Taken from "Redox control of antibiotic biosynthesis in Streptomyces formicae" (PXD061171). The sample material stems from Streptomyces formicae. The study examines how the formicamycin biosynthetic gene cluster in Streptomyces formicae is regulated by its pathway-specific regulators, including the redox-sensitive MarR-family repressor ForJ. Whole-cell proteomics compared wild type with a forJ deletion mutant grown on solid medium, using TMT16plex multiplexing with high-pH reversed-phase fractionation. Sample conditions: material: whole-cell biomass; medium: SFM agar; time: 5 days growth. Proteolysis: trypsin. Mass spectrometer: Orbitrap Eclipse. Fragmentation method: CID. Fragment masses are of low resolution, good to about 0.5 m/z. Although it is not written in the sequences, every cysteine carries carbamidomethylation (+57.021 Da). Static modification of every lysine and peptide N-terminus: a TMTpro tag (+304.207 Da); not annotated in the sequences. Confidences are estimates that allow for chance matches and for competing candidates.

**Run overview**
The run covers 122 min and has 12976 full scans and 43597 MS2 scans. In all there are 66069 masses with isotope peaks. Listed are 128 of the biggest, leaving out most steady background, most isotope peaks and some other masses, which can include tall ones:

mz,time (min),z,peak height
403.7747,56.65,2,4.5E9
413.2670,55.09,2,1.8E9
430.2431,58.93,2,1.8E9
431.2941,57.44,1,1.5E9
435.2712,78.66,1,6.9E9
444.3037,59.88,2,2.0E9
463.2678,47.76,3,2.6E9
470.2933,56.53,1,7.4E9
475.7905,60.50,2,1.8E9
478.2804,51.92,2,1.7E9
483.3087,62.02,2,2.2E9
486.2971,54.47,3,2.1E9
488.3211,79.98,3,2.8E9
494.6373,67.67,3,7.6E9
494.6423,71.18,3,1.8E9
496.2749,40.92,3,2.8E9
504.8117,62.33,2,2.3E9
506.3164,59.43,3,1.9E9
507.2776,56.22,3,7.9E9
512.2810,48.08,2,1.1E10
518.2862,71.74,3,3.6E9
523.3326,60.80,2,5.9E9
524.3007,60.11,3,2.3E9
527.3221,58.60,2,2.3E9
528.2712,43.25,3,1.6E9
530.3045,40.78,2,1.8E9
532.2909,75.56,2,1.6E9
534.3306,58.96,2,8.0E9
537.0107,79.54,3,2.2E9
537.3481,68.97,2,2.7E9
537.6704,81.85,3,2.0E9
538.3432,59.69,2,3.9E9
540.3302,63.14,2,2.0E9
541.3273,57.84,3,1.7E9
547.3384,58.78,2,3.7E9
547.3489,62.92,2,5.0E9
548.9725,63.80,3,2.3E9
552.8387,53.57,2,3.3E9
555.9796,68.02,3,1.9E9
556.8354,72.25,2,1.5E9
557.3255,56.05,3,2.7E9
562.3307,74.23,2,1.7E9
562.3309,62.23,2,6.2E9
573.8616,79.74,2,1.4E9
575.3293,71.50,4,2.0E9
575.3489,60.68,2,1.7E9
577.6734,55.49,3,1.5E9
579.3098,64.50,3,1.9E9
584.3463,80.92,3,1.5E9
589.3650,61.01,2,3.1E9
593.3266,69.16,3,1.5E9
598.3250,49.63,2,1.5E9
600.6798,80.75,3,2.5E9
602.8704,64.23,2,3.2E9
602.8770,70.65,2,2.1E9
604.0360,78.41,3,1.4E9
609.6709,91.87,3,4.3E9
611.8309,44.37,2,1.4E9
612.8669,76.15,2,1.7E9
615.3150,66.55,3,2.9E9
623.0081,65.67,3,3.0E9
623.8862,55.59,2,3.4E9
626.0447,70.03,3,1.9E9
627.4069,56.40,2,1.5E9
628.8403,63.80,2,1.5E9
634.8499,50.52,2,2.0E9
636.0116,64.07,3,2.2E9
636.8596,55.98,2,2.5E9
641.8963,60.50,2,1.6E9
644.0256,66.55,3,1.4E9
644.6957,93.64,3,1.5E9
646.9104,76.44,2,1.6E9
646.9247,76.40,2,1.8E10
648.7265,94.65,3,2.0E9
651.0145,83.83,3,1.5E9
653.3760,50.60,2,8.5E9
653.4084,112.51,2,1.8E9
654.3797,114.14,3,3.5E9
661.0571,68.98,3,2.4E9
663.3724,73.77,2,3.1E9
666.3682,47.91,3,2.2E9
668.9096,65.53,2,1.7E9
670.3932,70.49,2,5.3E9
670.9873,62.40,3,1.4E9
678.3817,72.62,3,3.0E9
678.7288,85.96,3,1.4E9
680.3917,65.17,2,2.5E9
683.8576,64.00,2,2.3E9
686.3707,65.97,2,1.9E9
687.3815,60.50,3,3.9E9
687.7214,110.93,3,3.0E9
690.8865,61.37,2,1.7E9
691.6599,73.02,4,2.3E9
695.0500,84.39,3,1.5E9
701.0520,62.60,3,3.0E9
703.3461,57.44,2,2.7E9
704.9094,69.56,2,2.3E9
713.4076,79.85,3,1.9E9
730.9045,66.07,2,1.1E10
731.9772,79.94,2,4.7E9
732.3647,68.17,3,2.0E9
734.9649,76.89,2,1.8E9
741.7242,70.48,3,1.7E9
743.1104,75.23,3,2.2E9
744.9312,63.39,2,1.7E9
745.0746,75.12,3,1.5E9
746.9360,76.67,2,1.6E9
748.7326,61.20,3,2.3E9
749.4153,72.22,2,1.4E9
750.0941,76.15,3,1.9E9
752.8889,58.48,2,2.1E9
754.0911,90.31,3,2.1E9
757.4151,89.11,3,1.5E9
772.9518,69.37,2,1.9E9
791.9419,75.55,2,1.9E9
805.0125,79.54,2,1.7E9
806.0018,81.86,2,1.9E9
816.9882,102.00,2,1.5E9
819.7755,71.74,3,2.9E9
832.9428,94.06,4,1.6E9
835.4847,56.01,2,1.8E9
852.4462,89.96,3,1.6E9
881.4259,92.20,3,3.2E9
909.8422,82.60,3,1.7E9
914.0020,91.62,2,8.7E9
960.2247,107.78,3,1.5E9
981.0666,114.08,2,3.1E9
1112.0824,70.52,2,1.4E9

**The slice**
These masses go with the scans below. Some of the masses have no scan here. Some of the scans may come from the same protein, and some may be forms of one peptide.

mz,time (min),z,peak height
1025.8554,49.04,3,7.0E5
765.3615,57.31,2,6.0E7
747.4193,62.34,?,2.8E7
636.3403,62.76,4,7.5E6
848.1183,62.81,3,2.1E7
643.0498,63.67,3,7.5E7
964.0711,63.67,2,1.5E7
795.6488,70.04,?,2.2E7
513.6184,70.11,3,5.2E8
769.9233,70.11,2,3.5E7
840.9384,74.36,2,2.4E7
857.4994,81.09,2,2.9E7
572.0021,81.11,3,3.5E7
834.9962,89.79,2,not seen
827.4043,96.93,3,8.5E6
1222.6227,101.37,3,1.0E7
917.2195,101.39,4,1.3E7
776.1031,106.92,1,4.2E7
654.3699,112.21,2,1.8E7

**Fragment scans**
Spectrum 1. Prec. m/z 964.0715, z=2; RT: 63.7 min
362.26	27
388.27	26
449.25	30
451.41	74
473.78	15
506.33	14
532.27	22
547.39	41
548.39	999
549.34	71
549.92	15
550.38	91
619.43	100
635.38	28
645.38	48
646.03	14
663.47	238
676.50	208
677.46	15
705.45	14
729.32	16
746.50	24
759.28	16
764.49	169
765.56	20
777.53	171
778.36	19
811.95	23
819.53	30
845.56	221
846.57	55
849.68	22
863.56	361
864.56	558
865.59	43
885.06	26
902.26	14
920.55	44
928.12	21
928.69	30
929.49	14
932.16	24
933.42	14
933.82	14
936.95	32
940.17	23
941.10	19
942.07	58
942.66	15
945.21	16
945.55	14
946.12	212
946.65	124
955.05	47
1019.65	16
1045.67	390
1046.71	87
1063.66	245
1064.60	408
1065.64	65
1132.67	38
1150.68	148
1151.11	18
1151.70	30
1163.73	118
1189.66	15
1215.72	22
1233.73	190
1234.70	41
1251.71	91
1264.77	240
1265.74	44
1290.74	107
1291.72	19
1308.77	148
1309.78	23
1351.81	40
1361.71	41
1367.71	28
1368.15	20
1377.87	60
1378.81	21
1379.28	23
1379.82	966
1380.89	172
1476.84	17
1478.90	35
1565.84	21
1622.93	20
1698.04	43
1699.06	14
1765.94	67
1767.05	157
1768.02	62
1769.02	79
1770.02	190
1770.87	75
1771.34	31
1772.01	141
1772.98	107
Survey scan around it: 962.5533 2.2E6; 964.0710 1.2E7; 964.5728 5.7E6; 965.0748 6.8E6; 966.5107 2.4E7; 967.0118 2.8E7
Proposed peptide: GSTITVTVSTGAPK (very strong)
Source protein: non-specific serine/threonine protein kinase (KY5_4098c, A0A291QC80)
Fragment annotation:
- y1, 451.41
- y2, 548.39
- y3, 619.43
- y4, 676.50
- y5, 777.53
- y6, 864.56
- y8, 1064.60
- y9, 1163.73
- y10, 1264.77
- y11, 1377.87
- y12, 1478.90
- y13, 1565.84
- b1, 362.26
- b2, 449.25
- b3, 550.38
- b4, 663.47
- b5, 764.49
- b6, 863.56
- b8, 1063.66
- b9, 1150.68
- b10, 1251.71
- b11, 1308.77
- b12, 1379.82
- b13, 1476.84
- b3-H2O, 532.27
- b4-H2O, 645.38
- b5-H2O, 746.50
- b6-H2O, 845.56
- b8-H2O, 1045.67
- b9-H2O, 1132.67
- b10-H2O, 1233.73
- b11-H2O, 1290.74
- b12-H2O, 1361.71
- a4, 635.38
- a12, 1351.81
- b7-H2O or y7-NH3, 946.65
- y2 13C, 549.34
- y4 13C, 677.46
- b5 13C, 765.56
- y5 13C, 778.36
- y6 13C, 865.59
- b8-H2O 13C, 1046.71
- y8 13C, 1065.64
- b10-H2O 13C, 1234.70
- y10 13C, 1265.74
- b11-H2O 13C, 1291.72
- b11 13C, 1309.78
- y11 13C, 1378.81
- b12 13C, 1380.89

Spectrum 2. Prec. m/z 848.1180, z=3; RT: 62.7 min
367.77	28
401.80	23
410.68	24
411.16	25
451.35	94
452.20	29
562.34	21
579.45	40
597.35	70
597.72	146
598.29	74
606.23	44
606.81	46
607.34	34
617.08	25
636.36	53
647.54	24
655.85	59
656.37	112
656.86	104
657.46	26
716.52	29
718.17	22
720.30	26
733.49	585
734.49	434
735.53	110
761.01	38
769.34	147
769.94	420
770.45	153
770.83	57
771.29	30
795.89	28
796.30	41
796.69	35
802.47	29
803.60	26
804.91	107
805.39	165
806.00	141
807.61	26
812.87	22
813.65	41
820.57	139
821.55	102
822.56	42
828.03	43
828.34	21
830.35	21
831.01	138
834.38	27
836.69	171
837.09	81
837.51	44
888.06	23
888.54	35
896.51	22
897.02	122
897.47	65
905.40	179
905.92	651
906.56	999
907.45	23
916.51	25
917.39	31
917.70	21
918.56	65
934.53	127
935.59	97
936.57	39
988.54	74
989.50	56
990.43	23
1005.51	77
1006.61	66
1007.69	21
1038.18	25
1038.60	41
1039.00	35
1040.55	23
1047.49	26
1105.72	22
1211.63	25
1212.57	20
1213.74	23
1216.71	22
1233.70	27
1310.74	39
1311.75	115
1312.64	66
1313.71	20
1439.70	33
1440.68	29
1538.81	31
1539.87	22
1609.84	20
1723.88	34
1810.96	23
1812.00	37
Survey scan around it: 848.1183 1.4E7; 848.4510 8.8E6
Proposed peptide: DGFGQTETAVQVANSPGQK (strong)
Source protein: Acetyl-coenzyme A synthetase (KY5_6513, A0A291QII7)
Fragment annotation:
- y1, 451.35
- y2, 579.45
- y3, 636.36
- y4, 733.49
- y5, 820.57
- y6, 934.53
- y7, 1005.51
- y9^2, 617.08
- b9, 1211.63
- b10, 1310.74
- b12^2, 769.34
- b13^2, 805.39
- b15^2, 905.92
- y5-H2O, 802.47
- y6-H2O, 916.51
- y7-NH3, 988.54
- b9-H2O^2 or b9-NH3^2, 597.72
- y1 13C, 452.20
- y6 13C, 935.59
- y7-NH3 13C, 989.50
- b9 13C, 1212.57

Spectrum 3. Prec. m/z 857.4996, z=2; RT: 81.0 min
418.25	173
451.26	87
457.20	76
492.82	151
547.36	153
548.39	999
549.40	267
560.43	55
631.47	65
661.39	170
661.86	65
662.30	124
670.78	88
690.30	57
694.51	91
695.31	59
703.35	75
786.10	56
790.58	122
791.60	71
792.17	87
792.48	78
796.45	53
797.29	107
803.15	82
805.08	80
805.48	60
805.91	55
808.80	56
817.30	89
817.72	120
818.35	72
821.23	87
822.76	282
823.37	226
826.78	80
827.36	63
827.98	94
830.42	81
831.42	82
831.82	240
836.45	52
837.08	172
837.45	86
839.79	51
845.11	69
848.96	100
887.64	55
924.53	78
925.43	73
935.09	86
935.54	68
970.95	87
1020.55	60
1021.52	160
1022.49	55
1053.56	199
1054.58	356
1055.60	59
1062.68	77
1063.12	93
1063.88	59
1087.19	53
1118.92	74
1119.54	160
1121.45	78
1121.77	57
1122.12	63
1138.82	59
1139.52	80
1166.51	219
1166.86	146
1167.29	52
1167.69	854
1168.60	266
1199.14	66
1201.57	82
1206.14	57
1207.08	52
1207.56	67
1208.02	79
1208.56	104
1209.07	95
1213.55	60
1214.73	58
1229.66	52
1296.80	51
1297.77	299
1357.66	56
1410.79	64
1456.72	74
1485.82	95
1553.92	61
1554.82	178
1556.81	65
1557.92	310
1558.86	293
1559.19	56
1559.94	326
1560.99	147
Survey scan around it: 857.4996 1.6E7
Proposed peptide: IEFTEELPK (very strong)
Source protein: Acetyl-coenzyme A synthetase (KY5_6513, A0A291QII7)
Fragment annotation:
- y1, 451.26
- y2, 548.39
- y3, 661.39
- y4, 790.58
- y6, 1020.55
- y7, 1167.69
- y8, 1296.80
- b1, 418.25
- b2, 547.36
- b3, 694.51
- b5, 924.53
- b6, 1053.56
- b7, 1166.51
- y2 13C, 549.40
- y4 13C, 791.60
- y7 13C, 1168.60

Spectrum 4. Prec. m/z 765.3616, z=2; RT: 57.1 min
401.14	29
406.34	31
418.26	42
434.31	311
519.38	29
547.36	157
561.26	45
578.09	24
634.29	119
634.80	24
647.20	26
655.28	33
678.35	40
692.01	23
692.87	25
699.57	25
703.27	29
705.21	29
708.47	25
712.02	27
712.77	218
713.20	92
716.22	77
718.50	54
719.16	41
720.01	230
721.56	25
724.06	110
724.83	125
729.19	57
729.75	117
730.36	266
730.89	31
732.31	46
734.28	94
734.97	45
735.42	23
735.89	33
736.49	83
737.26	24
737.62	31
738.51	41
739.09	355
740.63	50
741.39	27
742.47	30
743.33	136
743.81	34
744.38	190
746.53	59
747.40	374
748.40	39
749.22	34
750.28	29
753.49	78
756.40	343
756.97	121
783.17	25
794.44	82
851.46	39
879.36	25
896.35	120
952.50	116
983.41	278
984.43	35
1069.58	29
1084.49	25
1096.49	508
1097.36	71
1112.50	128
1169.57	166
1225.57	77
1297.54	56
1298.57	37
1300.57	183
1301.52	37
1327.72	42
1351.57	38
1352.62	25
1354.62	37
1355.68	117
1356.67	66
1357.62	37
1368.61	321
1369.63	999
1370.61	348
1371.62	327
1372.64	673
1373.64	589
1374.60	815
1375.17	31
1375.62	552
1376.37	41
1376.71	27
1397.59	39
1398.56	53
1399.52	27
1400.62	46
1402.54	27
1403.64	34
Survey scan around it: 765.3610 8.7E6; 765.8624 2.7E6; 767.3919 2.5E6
Proposed peptide: ELSCGTCGWR (very strong)
Source protein: Uncharacterized protein (KY5_2608c, A0A291Q7Z0)
Fragment annotation:
- y3, 418.26
- y6, 736.49
- y7, 896.35
- y8, 983.41
- y9, 1096.49
- b1, 434.31
- b2, 547.36
- b3, 634.29
- b4, 794.44
- b5, 851.46
- b6, 952.50
- b7, 1112.50
- b8, 1169.57
- b9, 1355.68
- y4-NH3, 561.26
- y7-NH3, 879.36
- a1, 406.34
- a2, 519.38
- a7, 1084.49
- p-H2O^2, 756.40
- y8 13C, 984.43
- y9 13C, 1097.36
- b9 13C, 1356.67

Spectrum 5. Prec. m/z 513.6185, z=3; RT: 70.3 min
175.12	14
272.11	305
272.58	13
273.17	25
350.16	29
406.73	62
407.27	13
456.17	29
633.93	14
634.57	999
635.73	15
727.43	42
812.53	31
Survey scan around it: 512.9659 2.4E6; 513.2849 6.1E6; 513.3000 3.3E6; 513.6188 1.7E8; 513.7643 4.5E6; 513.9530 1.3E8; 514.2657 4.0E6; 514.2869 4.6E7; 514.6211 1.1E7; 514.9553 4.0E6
Proposed peptide: LGSHLPWGDPR (strong)
Source protein: Inosose isomerase (KY5_6930, A0A291QK47)
Fragment annotation:
- y1, 175.12
- y2, 272.11
- y6, 727.43
- b5, 812.53
- b5^2, 406.73
- b9^2, 634.57

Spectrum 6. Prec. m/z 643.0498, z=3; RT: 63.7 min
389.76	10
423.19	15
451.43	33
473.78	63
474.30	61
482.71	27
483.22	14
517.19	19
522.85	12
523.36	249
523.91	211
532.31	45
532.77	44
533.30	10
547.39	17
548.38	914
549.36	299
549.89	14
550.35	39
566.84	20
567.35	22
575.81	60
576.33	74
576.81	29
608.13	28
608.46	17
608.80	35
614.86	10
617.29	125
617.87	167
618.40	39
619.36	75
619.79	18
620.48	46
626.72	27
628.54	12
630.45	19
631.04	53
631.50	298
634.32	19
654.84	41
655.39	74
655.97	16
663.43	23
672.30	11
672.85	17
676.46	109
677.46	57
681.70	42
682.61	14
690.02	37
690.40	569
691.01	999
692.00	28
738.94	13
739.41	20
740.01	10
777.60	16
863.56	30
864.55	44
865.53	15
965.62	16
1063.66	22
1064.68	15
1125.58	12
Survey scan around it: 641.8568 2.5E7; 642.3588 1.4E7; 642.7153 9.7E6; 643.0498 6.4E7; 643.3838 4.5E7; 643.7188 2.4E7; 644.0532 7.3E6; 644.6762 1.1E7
Same neutral mass as scan 1, at another charge and at about the same time. Recurring here: that scan's b4, b6, b8, y1, y2, y3, y4 and y6.
Proposed peptide: GSTITVTVSTGAPK (very strong)
Source protein: non-specific serine/threonine protein kinase (KY5_4098c, A0A291QC80)
Fragment annotation:
- y1, 451.43
- y2, 548.38
- y3, 619.36
- y4, 676.46
- y6, 864.55
- b4, 663.43
- b6, 863.56
- b8, 1063.66
- b9^2, 575.81
- b11^2, 654.84
- b12^2, 690.40
- b8-H2O^2, 523.36
- b10-H2O^2, 617.29
- y2 13C, 549.36
- y4 13C, 677.46
- y6 13C, 865.53

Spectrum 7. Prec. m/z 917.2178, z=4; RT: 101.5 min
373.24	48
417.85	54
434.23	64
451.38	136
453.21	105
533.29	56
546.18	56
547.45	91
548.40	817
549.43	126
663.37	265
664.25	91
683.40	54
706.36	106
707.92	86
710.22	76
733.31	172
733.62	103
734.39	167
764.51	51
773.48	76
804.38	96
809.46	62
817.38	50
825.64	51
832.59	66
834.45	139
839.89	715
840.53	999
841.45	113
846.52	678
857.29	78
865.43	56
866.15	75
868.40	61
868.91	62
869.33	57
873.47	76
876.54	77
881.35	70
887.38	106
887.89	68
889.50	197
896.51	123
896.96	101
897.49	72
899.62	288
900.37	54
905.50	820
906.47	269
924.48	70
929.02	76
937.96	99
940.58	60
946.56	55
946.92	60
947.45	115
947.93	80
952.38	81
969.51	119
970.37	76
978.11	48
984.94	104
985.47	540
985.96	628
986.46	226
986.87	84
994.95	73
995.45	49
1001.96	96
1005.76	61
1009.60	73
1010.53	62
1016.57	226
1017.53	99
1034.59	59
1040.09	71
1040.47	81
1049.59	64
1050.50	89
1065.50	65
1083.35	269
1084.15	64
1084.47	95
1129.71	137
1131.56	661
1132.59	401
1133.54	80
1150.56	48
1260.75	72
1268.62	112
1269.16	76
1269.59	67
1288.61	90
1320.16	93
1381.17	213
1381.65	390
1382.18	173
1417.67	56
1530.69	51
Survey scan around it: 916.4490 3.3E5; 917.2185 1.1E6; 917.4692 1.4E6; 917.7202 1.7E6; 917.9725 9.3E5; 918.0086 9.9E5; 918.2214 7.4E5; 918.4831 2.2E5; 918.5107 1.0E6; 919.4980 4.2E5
Proposed peptide: EVTEAAPEPDDEWTLPGGTAWVYLADPK (very strong)
Source protein: DUF676 domain-containing protein (KY5_3666, A0A291QB45)
Fragment annotation:
- y1, 451.38
- y2, 548.40
- y3, 663.37
- y13^2, 839.89
- y14^2, 896.51
- y15^2, 947.45
- y16^2, 1040.09
- y20^2, 1268.62
- y22^2, 1381.65
- b1, 434.23
- b2, 533.29
- b5, 834.45
- b6, 905.50
- b6^2, 453.21
- b8, 1131.56
- b14^2, 937.96
- b19^2, 1150.56
- b14-H2O^2, 929.02
- b15-H2O^2, 985.47
- y2 13C, 549.43
- y3 13C, 664.25
- b6 13C, 906.47
- b8 13C, 1132.59

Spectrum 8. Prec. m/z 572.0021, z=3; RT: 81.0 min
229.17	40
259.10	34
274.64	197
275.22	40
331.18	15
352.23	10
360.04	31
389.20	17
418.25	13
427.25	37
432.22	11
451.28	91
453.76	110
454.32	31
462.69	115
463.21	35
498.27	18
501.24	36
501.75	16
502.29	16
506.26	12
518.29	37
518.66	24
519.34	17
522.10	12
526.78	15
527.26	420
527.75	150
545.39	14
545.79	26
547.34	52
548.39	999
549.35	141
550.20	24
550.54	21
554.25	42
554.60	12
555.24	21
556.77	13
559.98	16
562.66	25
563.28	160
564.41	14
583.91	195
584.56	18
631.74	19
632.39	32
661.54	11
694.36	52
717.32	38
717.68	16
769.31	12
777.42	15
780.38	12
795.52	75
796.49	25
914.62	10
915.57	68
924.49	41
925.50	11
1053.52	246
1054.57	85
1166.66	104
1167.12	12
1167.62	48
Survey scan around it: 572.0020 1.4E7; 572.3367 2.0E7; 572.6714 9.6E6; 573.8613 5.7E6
Same neutral mass as scan 3, at another charge and at about the same time. The peaks in common include that scan's b2, b3, b5, b6, b7, y1 and y2.
Proposed peptide: IEFTEELPK (very strong)
Source protein: Acetyl-coenzyme A synthetase (KY5_6513, A0A291QII7)
Fragment annotation:
- y1, 451.28
- y2, 548.39
- b2, 547.34
- b3, 694.36
- b4, 795.52
- b5, 924.49
- b5^2, 462.69
- b6, 1053.52
- b6^2, 527.26
- b7, 1166.66
- b7^2, 583.91
- b8^2, 632.39
- b5-H2O^2, 453.76
- b6-H2O^2, 518.29
- y2^2 or b2^2, 274.64
- y2 13C, 549.35
- b4 13C, 796.49
- b5 13C, 925.50
- b6 13C, 1054.57

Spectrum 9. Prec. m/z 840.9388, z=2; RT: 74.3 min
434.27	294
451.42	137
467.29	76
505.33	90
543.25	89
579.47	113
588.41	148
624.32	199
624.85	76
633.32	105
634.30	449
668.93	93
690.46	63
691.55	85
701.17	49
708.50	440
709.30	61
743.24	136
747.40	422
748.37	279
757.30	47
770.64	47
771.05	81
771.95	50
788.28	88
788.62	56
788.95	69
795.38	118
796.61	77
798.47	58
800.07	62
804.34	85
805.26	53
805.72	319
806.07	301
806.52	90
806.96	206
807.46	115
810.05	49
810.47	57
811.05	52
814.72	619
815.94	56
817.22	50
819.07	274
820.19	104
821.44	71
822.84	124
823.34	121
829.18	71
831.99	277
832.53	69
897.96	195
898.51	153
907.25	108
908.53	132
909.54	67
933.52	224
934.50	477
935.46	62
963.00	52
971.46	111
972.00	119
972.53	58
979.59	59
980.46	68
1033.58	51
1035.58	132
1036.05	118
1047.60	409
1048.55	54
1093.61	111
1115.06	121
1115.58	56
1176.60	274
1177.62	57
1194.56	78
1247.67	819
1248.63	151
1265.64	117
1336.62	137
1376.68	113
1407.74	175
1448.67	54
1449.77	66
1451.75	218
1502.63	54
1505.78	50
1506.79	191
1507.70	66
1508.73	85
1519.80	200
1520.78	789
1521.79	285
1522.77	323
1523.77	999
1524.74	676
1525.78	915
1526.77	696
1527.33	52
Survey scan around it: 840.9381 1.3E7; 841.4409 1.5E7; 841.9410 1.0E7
Proposed peptide: EAELWCTAAAVR (very strong)
Source protein: alpha-mannosidase (KY5_6388c, A0A291QIR7)
Fragment annotation:
- y6, 588.41
- y7, 748.37
- y8, 934.50
- y9, 1047.60
- y11, 1247.67
- y11^2, 624.32
- b1, 434.27
- b2, 505.33
- b3, 634.30
- b4, 747.40
- b5, 933.52
- b6, 1093.61
- b7, 1194.56
- b8, 1265.64
- b9, 1336.62
- b10, 1407.74
- b11, 1506.79
- y10 or b7-H2O, 1176.60
- p-H2O^2, 831.99
- y8 13C, 935.46
- y9 13C, 1048.55
- y11 13C, 1248.63
- b11 13C, 1507.70

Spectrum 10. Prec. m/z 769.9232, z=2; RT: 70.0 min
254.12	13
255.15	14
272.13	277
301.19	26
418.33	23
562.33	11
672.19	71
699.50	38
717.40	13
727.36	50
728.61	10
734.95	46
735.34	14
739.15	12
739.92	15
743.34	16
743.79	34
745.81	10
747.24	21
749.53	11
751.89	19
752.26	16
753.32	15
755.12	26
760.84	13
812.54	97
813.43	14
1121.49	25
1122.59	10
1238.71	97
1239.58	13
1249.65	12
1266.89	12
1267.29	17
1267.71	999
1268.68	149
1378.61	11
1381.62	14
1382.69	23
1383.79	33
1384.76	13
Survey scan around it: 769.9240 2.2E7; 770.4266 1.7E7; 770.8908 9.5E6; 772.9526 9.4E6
The same neutral mass as scan 5, at another charge and at about the same time. Shared peaks include scan 5's b5, y2 and y6.
Proposed peptide: LGSHLPWGDPR (very strong)
Source protein: Inosose isomerase (KY5_6930, A0A291QK47)
Fragment annotation:
- y2, 272.13
- y6, 727.36
- y10, 1121.49
- b1, 418.33
- b4, 699.50
- b5, 812.54
- b9, 1267.71
- b9-H2O, 1249.65
- b5 13C, 813.43
- y10 13C, 1122.59
- b9 13C, 1268.68

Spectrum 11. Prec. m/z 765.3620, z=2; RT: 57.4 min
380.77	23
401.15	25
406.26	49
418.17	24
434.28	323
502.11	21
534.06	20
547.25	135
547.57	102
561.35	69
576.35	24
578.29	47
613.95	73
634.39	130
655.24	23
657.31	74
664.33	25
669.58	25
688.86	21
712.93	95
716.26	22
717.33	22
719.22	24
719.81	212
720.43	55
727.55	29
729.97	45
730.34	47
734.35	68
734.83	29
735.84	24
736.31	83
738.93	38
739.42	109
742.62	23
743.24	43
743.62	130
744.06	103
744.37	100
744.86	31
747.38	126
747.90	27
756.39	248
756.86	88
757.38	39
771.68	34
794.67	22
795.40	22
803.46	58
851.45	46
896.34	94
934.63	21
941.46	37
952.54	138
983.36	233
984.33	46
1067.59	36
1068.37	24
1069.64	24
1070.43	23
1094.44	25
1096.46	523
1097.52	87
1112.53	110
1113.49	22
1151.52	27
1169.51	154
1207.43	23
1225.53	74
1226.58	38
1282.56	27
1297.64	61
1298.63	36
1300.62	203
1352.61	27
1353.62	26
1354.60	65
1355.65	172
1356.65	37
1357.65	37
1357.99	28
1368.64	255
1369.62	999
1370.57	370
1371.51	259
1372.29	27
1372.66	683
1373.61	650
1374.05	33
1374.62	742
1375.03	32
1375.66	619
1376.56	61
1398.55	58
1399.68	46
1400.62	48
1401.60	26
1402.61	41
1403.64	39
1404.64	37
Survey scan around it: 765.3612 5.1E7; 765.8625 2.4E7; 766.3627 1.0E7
The same precursor as scan 4 and at about the same time. Shared peaks include that scan's b7, b8, b9, y3, y6, y7, y8 and y9.
Proposed peptide: ELSCGTCGWR (very strong)
Source protein: Uncharacterized protein (KY5_2608c, A0A291Q7Z0)
Fragment annotation:
- y3, 418.17
- y4, 578.29
- y6, 736.31
- y7, 896.34
- y8, 983.36
- y9, 1096.46
- b1, 434.28
- b2, 547.25
- b3, 634.39
- b5, 851.45
- b6, 952.54
- b7, 1112.53
- b8, 1169.51
- b9, 1355.65
- b7-H2O, 1094.44
- b8-H2O, 1151.52
- a1, 406.26
- p-H2O^2, 756.39
- y8 13C, 984.33
- y9 13C, 1097.52
- b7 13C, 1113.49
- b9 13C, 1356.65

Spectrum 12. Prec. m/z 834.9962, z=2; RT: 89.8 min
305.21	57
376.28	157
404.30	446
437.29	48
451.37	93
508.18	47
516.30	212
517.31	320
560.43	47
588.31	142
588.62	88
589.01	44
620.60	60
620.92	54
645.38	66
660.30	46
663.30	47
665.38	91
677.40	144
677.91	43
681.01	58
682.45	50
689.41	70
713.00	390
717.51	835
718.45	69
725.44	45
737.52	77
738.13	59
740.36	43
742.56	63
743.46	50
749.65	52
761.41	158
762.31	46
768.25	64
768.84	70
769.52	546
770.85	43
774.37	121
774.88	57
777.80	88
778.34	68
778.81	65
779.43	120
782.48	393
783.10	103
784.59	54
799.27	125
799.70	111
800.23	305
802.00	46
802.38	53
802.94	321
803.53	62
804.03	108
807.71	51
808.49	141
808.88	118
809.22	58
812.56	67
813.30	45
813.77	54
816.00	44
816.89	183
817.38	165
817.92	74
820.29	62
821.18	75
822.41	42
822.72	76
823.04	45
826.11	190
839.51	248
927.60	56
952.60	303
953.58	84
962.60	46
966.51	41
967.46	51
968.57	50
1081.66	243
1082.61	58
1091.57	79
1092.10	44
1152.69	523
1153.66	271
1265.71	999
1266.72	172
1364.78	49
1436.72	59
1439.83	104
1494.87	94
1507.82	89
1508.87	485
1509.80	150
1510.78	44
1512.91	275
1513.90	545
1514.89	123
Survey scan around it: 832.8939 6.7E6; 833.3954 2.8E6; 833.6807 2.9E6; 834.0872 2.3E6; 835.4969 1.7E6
Proposed peptide: VLAELPPELVER (very strong)
Source protein: SyrP-like protein (KY5_0490c, A0A291Q1X4)
Fragment annotation:
- y4, 516.30
- y5, 645.38
- y6, 742.56
- y7, 839.51
- y8, 952.60
- y9, 1081.66
- y10, 1152.69
- y11, 1265.71
- b1, 404.30
- b2, 517.31
- b3, 588.31
- b4, 717.51
- b6, 927.60
- b11, 1494.87
- y6-NH3, 725.44
- b5-H2O, 812.56
- a1, 376.28
- a3, 560.43
- a4, 689.41
- p-H2O^2, 826.11
- b4 13C, 718.45
- y8 13C, 953.58
- y9 13C, 1082.61

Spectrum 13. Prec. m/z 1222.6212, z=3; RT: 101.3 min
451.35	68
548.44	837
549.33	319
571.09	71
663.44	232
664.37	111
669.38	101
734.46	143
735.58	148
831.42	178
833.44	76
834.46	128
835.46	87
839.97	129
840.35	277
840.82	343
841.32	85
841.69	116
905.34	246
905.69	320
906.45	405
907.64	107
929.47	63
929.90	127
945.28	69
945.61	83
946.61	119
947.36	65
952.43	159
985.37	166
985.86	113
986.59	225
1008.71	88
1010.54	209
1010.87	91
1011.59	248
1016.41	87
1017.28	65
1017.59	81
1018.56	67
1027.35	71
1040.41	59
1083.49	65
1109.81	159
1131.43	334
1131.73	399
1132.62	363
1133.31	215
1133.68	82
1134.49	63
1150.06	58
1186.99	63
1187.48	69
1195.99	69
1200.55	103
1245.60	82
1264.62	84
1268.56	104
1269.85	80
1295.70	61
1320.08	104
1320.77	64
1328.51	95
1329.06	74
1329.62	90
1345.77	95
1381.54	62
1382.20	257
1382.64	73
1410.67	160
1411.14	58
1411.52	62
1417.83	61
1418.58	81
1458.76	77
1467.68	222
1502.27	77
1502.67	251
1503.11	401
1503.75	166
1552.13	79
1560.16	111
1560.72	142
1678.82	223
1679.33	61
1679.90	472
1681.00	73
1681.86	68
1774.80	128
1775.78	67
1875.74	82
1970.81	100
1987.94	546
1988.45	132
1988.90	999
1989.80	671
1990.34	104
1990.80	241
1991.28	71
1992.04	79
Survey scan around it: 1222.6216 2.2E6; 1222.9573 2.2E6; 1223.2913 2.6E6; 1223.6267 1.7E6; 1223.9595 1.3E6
Same neutral mass as scan 7, in a different charge state and at about the same time. The peaks in common include scan 7's y1, y2, y3, y13^2, y15^2, y16^2, y20^2 and y22^2.
Proposed peptide: EVTEAAPEPDDEWTLPGGTAWVYLADPK (very strong)
Source protein: DUF676 domain-containing protein (KY5_3666, A0A291QB45)
Fragment annotation:
- y1, 451.35
- y2, 548.44
- y3, 663.44
- y4, 734.46
- y6, 1010.54
- y7, 1109.81
- y8, 1295.70
- y10, 1467.68
- y13, 1678.82
- y13^2, 839.97
- y15^2, 947.36
- y16^2, 1040.41
- y20^2, 1268.56
- y22^2, 1381.54
- b5, 834.46
- b6, 905.69
- b8, 1131.73
- b11, 1458.76
- b15, 1987.94
- b22^2, 1328.51
- b23^2, 1410.67
- b25^2, 1502.67
- b26^2, 1560.16
- a9, 1200.55
- y2 13C, 549.33
- y3 13C, 664.37
- b5 13C, 835.46

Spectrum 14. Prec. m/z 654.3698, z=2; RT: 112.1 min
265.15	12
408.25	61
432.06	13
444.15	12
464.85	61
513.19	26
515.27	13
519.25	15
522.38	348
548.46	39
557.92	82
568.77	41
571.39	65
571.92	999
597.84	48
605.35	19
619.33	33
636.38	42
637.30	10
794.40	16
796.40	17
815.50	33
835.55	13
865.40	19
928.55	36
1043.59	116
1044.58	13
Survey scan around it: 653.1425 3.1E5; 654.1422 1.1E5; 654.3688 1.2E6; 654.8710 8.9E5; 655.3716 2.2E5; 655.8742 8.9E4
Proposed peptide: WNPILDVF (strong)
Source protein: Inosose isomerase (KY5_6930, A0A291QK47)
Fragment annotation:
- y2, 265.15
- b4, 815.50
- b5, 928.55
- b6, 1043.59
- b6 13C, 1044.58

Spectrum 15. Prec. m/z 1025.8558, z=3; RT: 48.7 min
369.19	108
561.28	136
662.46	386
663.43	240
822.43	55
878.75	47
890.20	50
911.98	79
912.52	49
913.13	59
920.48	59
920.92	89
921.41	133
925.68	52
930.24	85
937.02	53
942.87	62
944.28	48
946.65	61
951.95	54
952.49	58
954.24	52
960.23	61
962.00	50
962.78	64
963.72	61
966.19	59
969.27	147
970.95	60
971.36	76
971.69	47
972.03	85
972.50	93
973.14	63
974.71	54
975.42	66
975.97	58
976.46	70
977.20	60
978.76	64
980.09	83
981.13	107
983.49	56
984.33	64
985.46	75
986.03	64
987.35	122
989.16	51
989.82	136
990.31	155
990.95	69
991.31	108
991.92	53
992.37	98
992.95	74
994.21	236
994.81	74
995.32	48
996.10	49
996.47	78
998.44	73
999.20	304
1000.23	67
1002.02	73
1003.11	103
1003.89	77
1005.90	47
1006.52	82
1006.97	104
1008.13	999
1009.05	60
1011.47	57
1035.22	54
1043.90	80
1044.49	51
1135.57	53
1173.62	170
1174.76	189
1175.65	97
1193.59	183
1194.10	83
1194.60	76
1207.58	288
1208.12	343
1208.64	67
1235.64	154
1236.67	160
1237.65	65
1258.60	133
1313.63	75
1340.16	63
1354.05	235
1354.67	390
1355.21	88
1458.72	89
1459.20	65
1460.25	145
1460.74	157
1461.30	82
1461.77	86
Proposed peptide: no peptide assigned

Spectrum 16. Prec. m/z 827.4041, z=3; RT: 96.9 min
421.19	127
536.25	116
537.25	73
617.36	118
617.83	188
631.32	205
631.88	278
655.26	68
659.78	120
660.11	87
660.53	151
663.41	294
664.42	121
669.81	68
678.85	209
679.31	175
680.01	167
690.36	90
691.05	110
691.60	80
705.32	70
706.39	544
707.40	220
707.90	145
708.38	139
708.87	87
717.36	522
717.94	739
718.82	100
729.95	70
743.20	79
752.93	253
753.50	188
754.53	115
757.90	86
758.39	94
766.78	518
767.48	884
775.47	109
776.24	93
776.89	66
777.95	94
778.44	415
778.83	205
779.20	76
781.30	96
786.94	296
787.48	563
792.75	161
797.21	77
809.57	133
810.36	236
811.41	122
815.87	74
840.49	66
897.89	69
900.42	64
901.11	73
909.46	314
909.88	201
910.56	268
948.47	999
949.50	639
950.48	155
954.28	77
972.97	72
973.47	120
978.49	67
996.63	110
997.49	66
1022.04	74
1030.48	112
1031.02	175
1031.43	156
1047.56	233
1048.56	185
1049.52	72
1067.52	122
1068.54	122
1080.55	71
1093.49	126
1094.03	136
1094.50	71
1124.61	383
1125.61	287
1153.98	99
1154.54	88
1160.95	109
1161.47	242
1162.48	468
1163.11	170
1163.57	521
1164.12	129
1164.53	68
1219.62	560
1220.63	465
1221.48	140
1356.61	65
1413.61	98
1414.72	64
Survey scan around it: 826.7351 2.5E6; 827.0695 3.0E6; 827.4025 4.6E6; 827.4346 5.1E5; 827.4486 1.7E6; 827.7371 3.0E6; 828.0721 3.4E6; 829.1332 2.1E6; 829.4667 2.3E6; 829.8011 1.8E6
Proposed peptide: GWDFVSAGHGDVPWEDVFR (very strong)
Source protein: Inosose isomerase (KY5_6930, A0A291QK47)
Fragment annotation:
- y3, 421.19
- y4, 536.25
- y7, 948.47
- y8, 1047.56
- y9, 1162.48
- y10, 1219.62
- y11, 1356.61
- y11^2, 678.85
- y12, 1413.61
- b3, 663.41
- b4, 810.36
- b6, 996.63
- b7, 1067.52
- b8, 1124.61
- b9^2, 631.32
- b10^2, 659.78
- b11^2, 717.36
- b12^2, 766.78
- b15^2, 972.97
- y11-H2O^2, 669.81
- b6-H2O, 978.49
- b12-H2O^2, 757.90
- b5 or y16^2, 909.46
- b16^2 or y8-NH3, 1030.48
- b3 13C, 664.42
- b4 13C, 811.41
- y7 13C, 949.50
- b6 13C, 997.49
- y8 13C, 1048.56
- b8 13C, 1125.61
- y10 13C, 1220.63
- y12 13C, 1414.72

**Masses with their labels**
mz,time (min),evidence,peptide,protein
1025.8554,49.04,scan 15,not assigned,-
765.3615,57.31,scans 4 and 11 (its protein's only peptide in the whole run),ELSCGTCGWR,Uncharacterized protein (A0A291Q7Z0) (rests on one peptide)
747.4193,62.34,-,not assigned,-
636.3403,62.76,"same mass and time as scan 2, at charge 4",DGFGQTETAVQVANSPGQK,Acetyl-coenzyme A synthetase (A0A291QII7)
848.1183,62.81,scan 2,DGFGQTETAVQVANSPGQK,Acetyl-coenzyme A synthetase (A0A291QII7)
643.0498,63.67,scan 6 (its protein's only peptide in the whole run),GSTITVTVSTGAPK,non-specific serine/threonine protein kinase (A0A291QC80) (rests on one peptide)
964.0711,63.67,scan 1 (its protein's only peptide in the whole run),GSTITVTVSTGAPK,non-specific serine/threonine protein kinase (A0A291QC80) (rests on one peptide)
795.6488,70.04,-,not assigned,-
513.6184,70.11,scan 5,LGSHLPWGDPR,Inosose isomerase (A0A291QK47)
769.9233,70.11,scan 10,LGSHLPWGDPR,Inosose isomerase (A0A291QK47)
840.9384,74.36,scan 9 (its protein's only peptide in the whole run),EAELWCTAAAVR,alpha-mannosidase (A0A291QIR7) (rests on one peptide)
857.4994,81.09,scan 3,IEFTEELPK,Acetyl-coenzyme A synthetase (A0A291QII7)
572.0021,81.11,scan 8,IEFTEELPK,Acetyl-coenzyme A synthetase (A0A291QII7)
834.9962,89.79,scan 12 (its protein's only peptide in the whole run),VLAELPPELVER,SyrP-like protein (A0A291Q1X4) (rests on one peptide)
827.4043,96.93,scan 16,GWDFVSAGHGDVPWEDVFR,Inosose isomerase (A0A291QK47)
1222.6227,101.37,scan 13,EVTEAAPEPDDEWTLPGGTAWVYLADPK,DUF676 domain-containing protein (A0A291QB45)
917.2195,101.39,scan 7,EVTEAAPEPDDEWTLPGGTAWVYLADPK,DUF676 domain-containing protein (A0A291QB45)
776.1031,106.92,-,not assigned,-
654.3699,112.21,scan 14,WNPILDVF,Inosose isomerase (A0A291QK47)

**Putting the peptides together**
- Scans 2, 3 and 8: 2 peptides of Acetyl-coenzyme A synthetase (KY5_6513, A0A291QII7). These scans cover residues 354-372 and 535-543 of its 572 residues.
- Scans 5, 10, 14 and 16: 3 peptides of Inosose isomerase (KY5_6930, A0A291QK47). These scans cover residues 162-169, 251-261 and 263-281 of its 332 residues.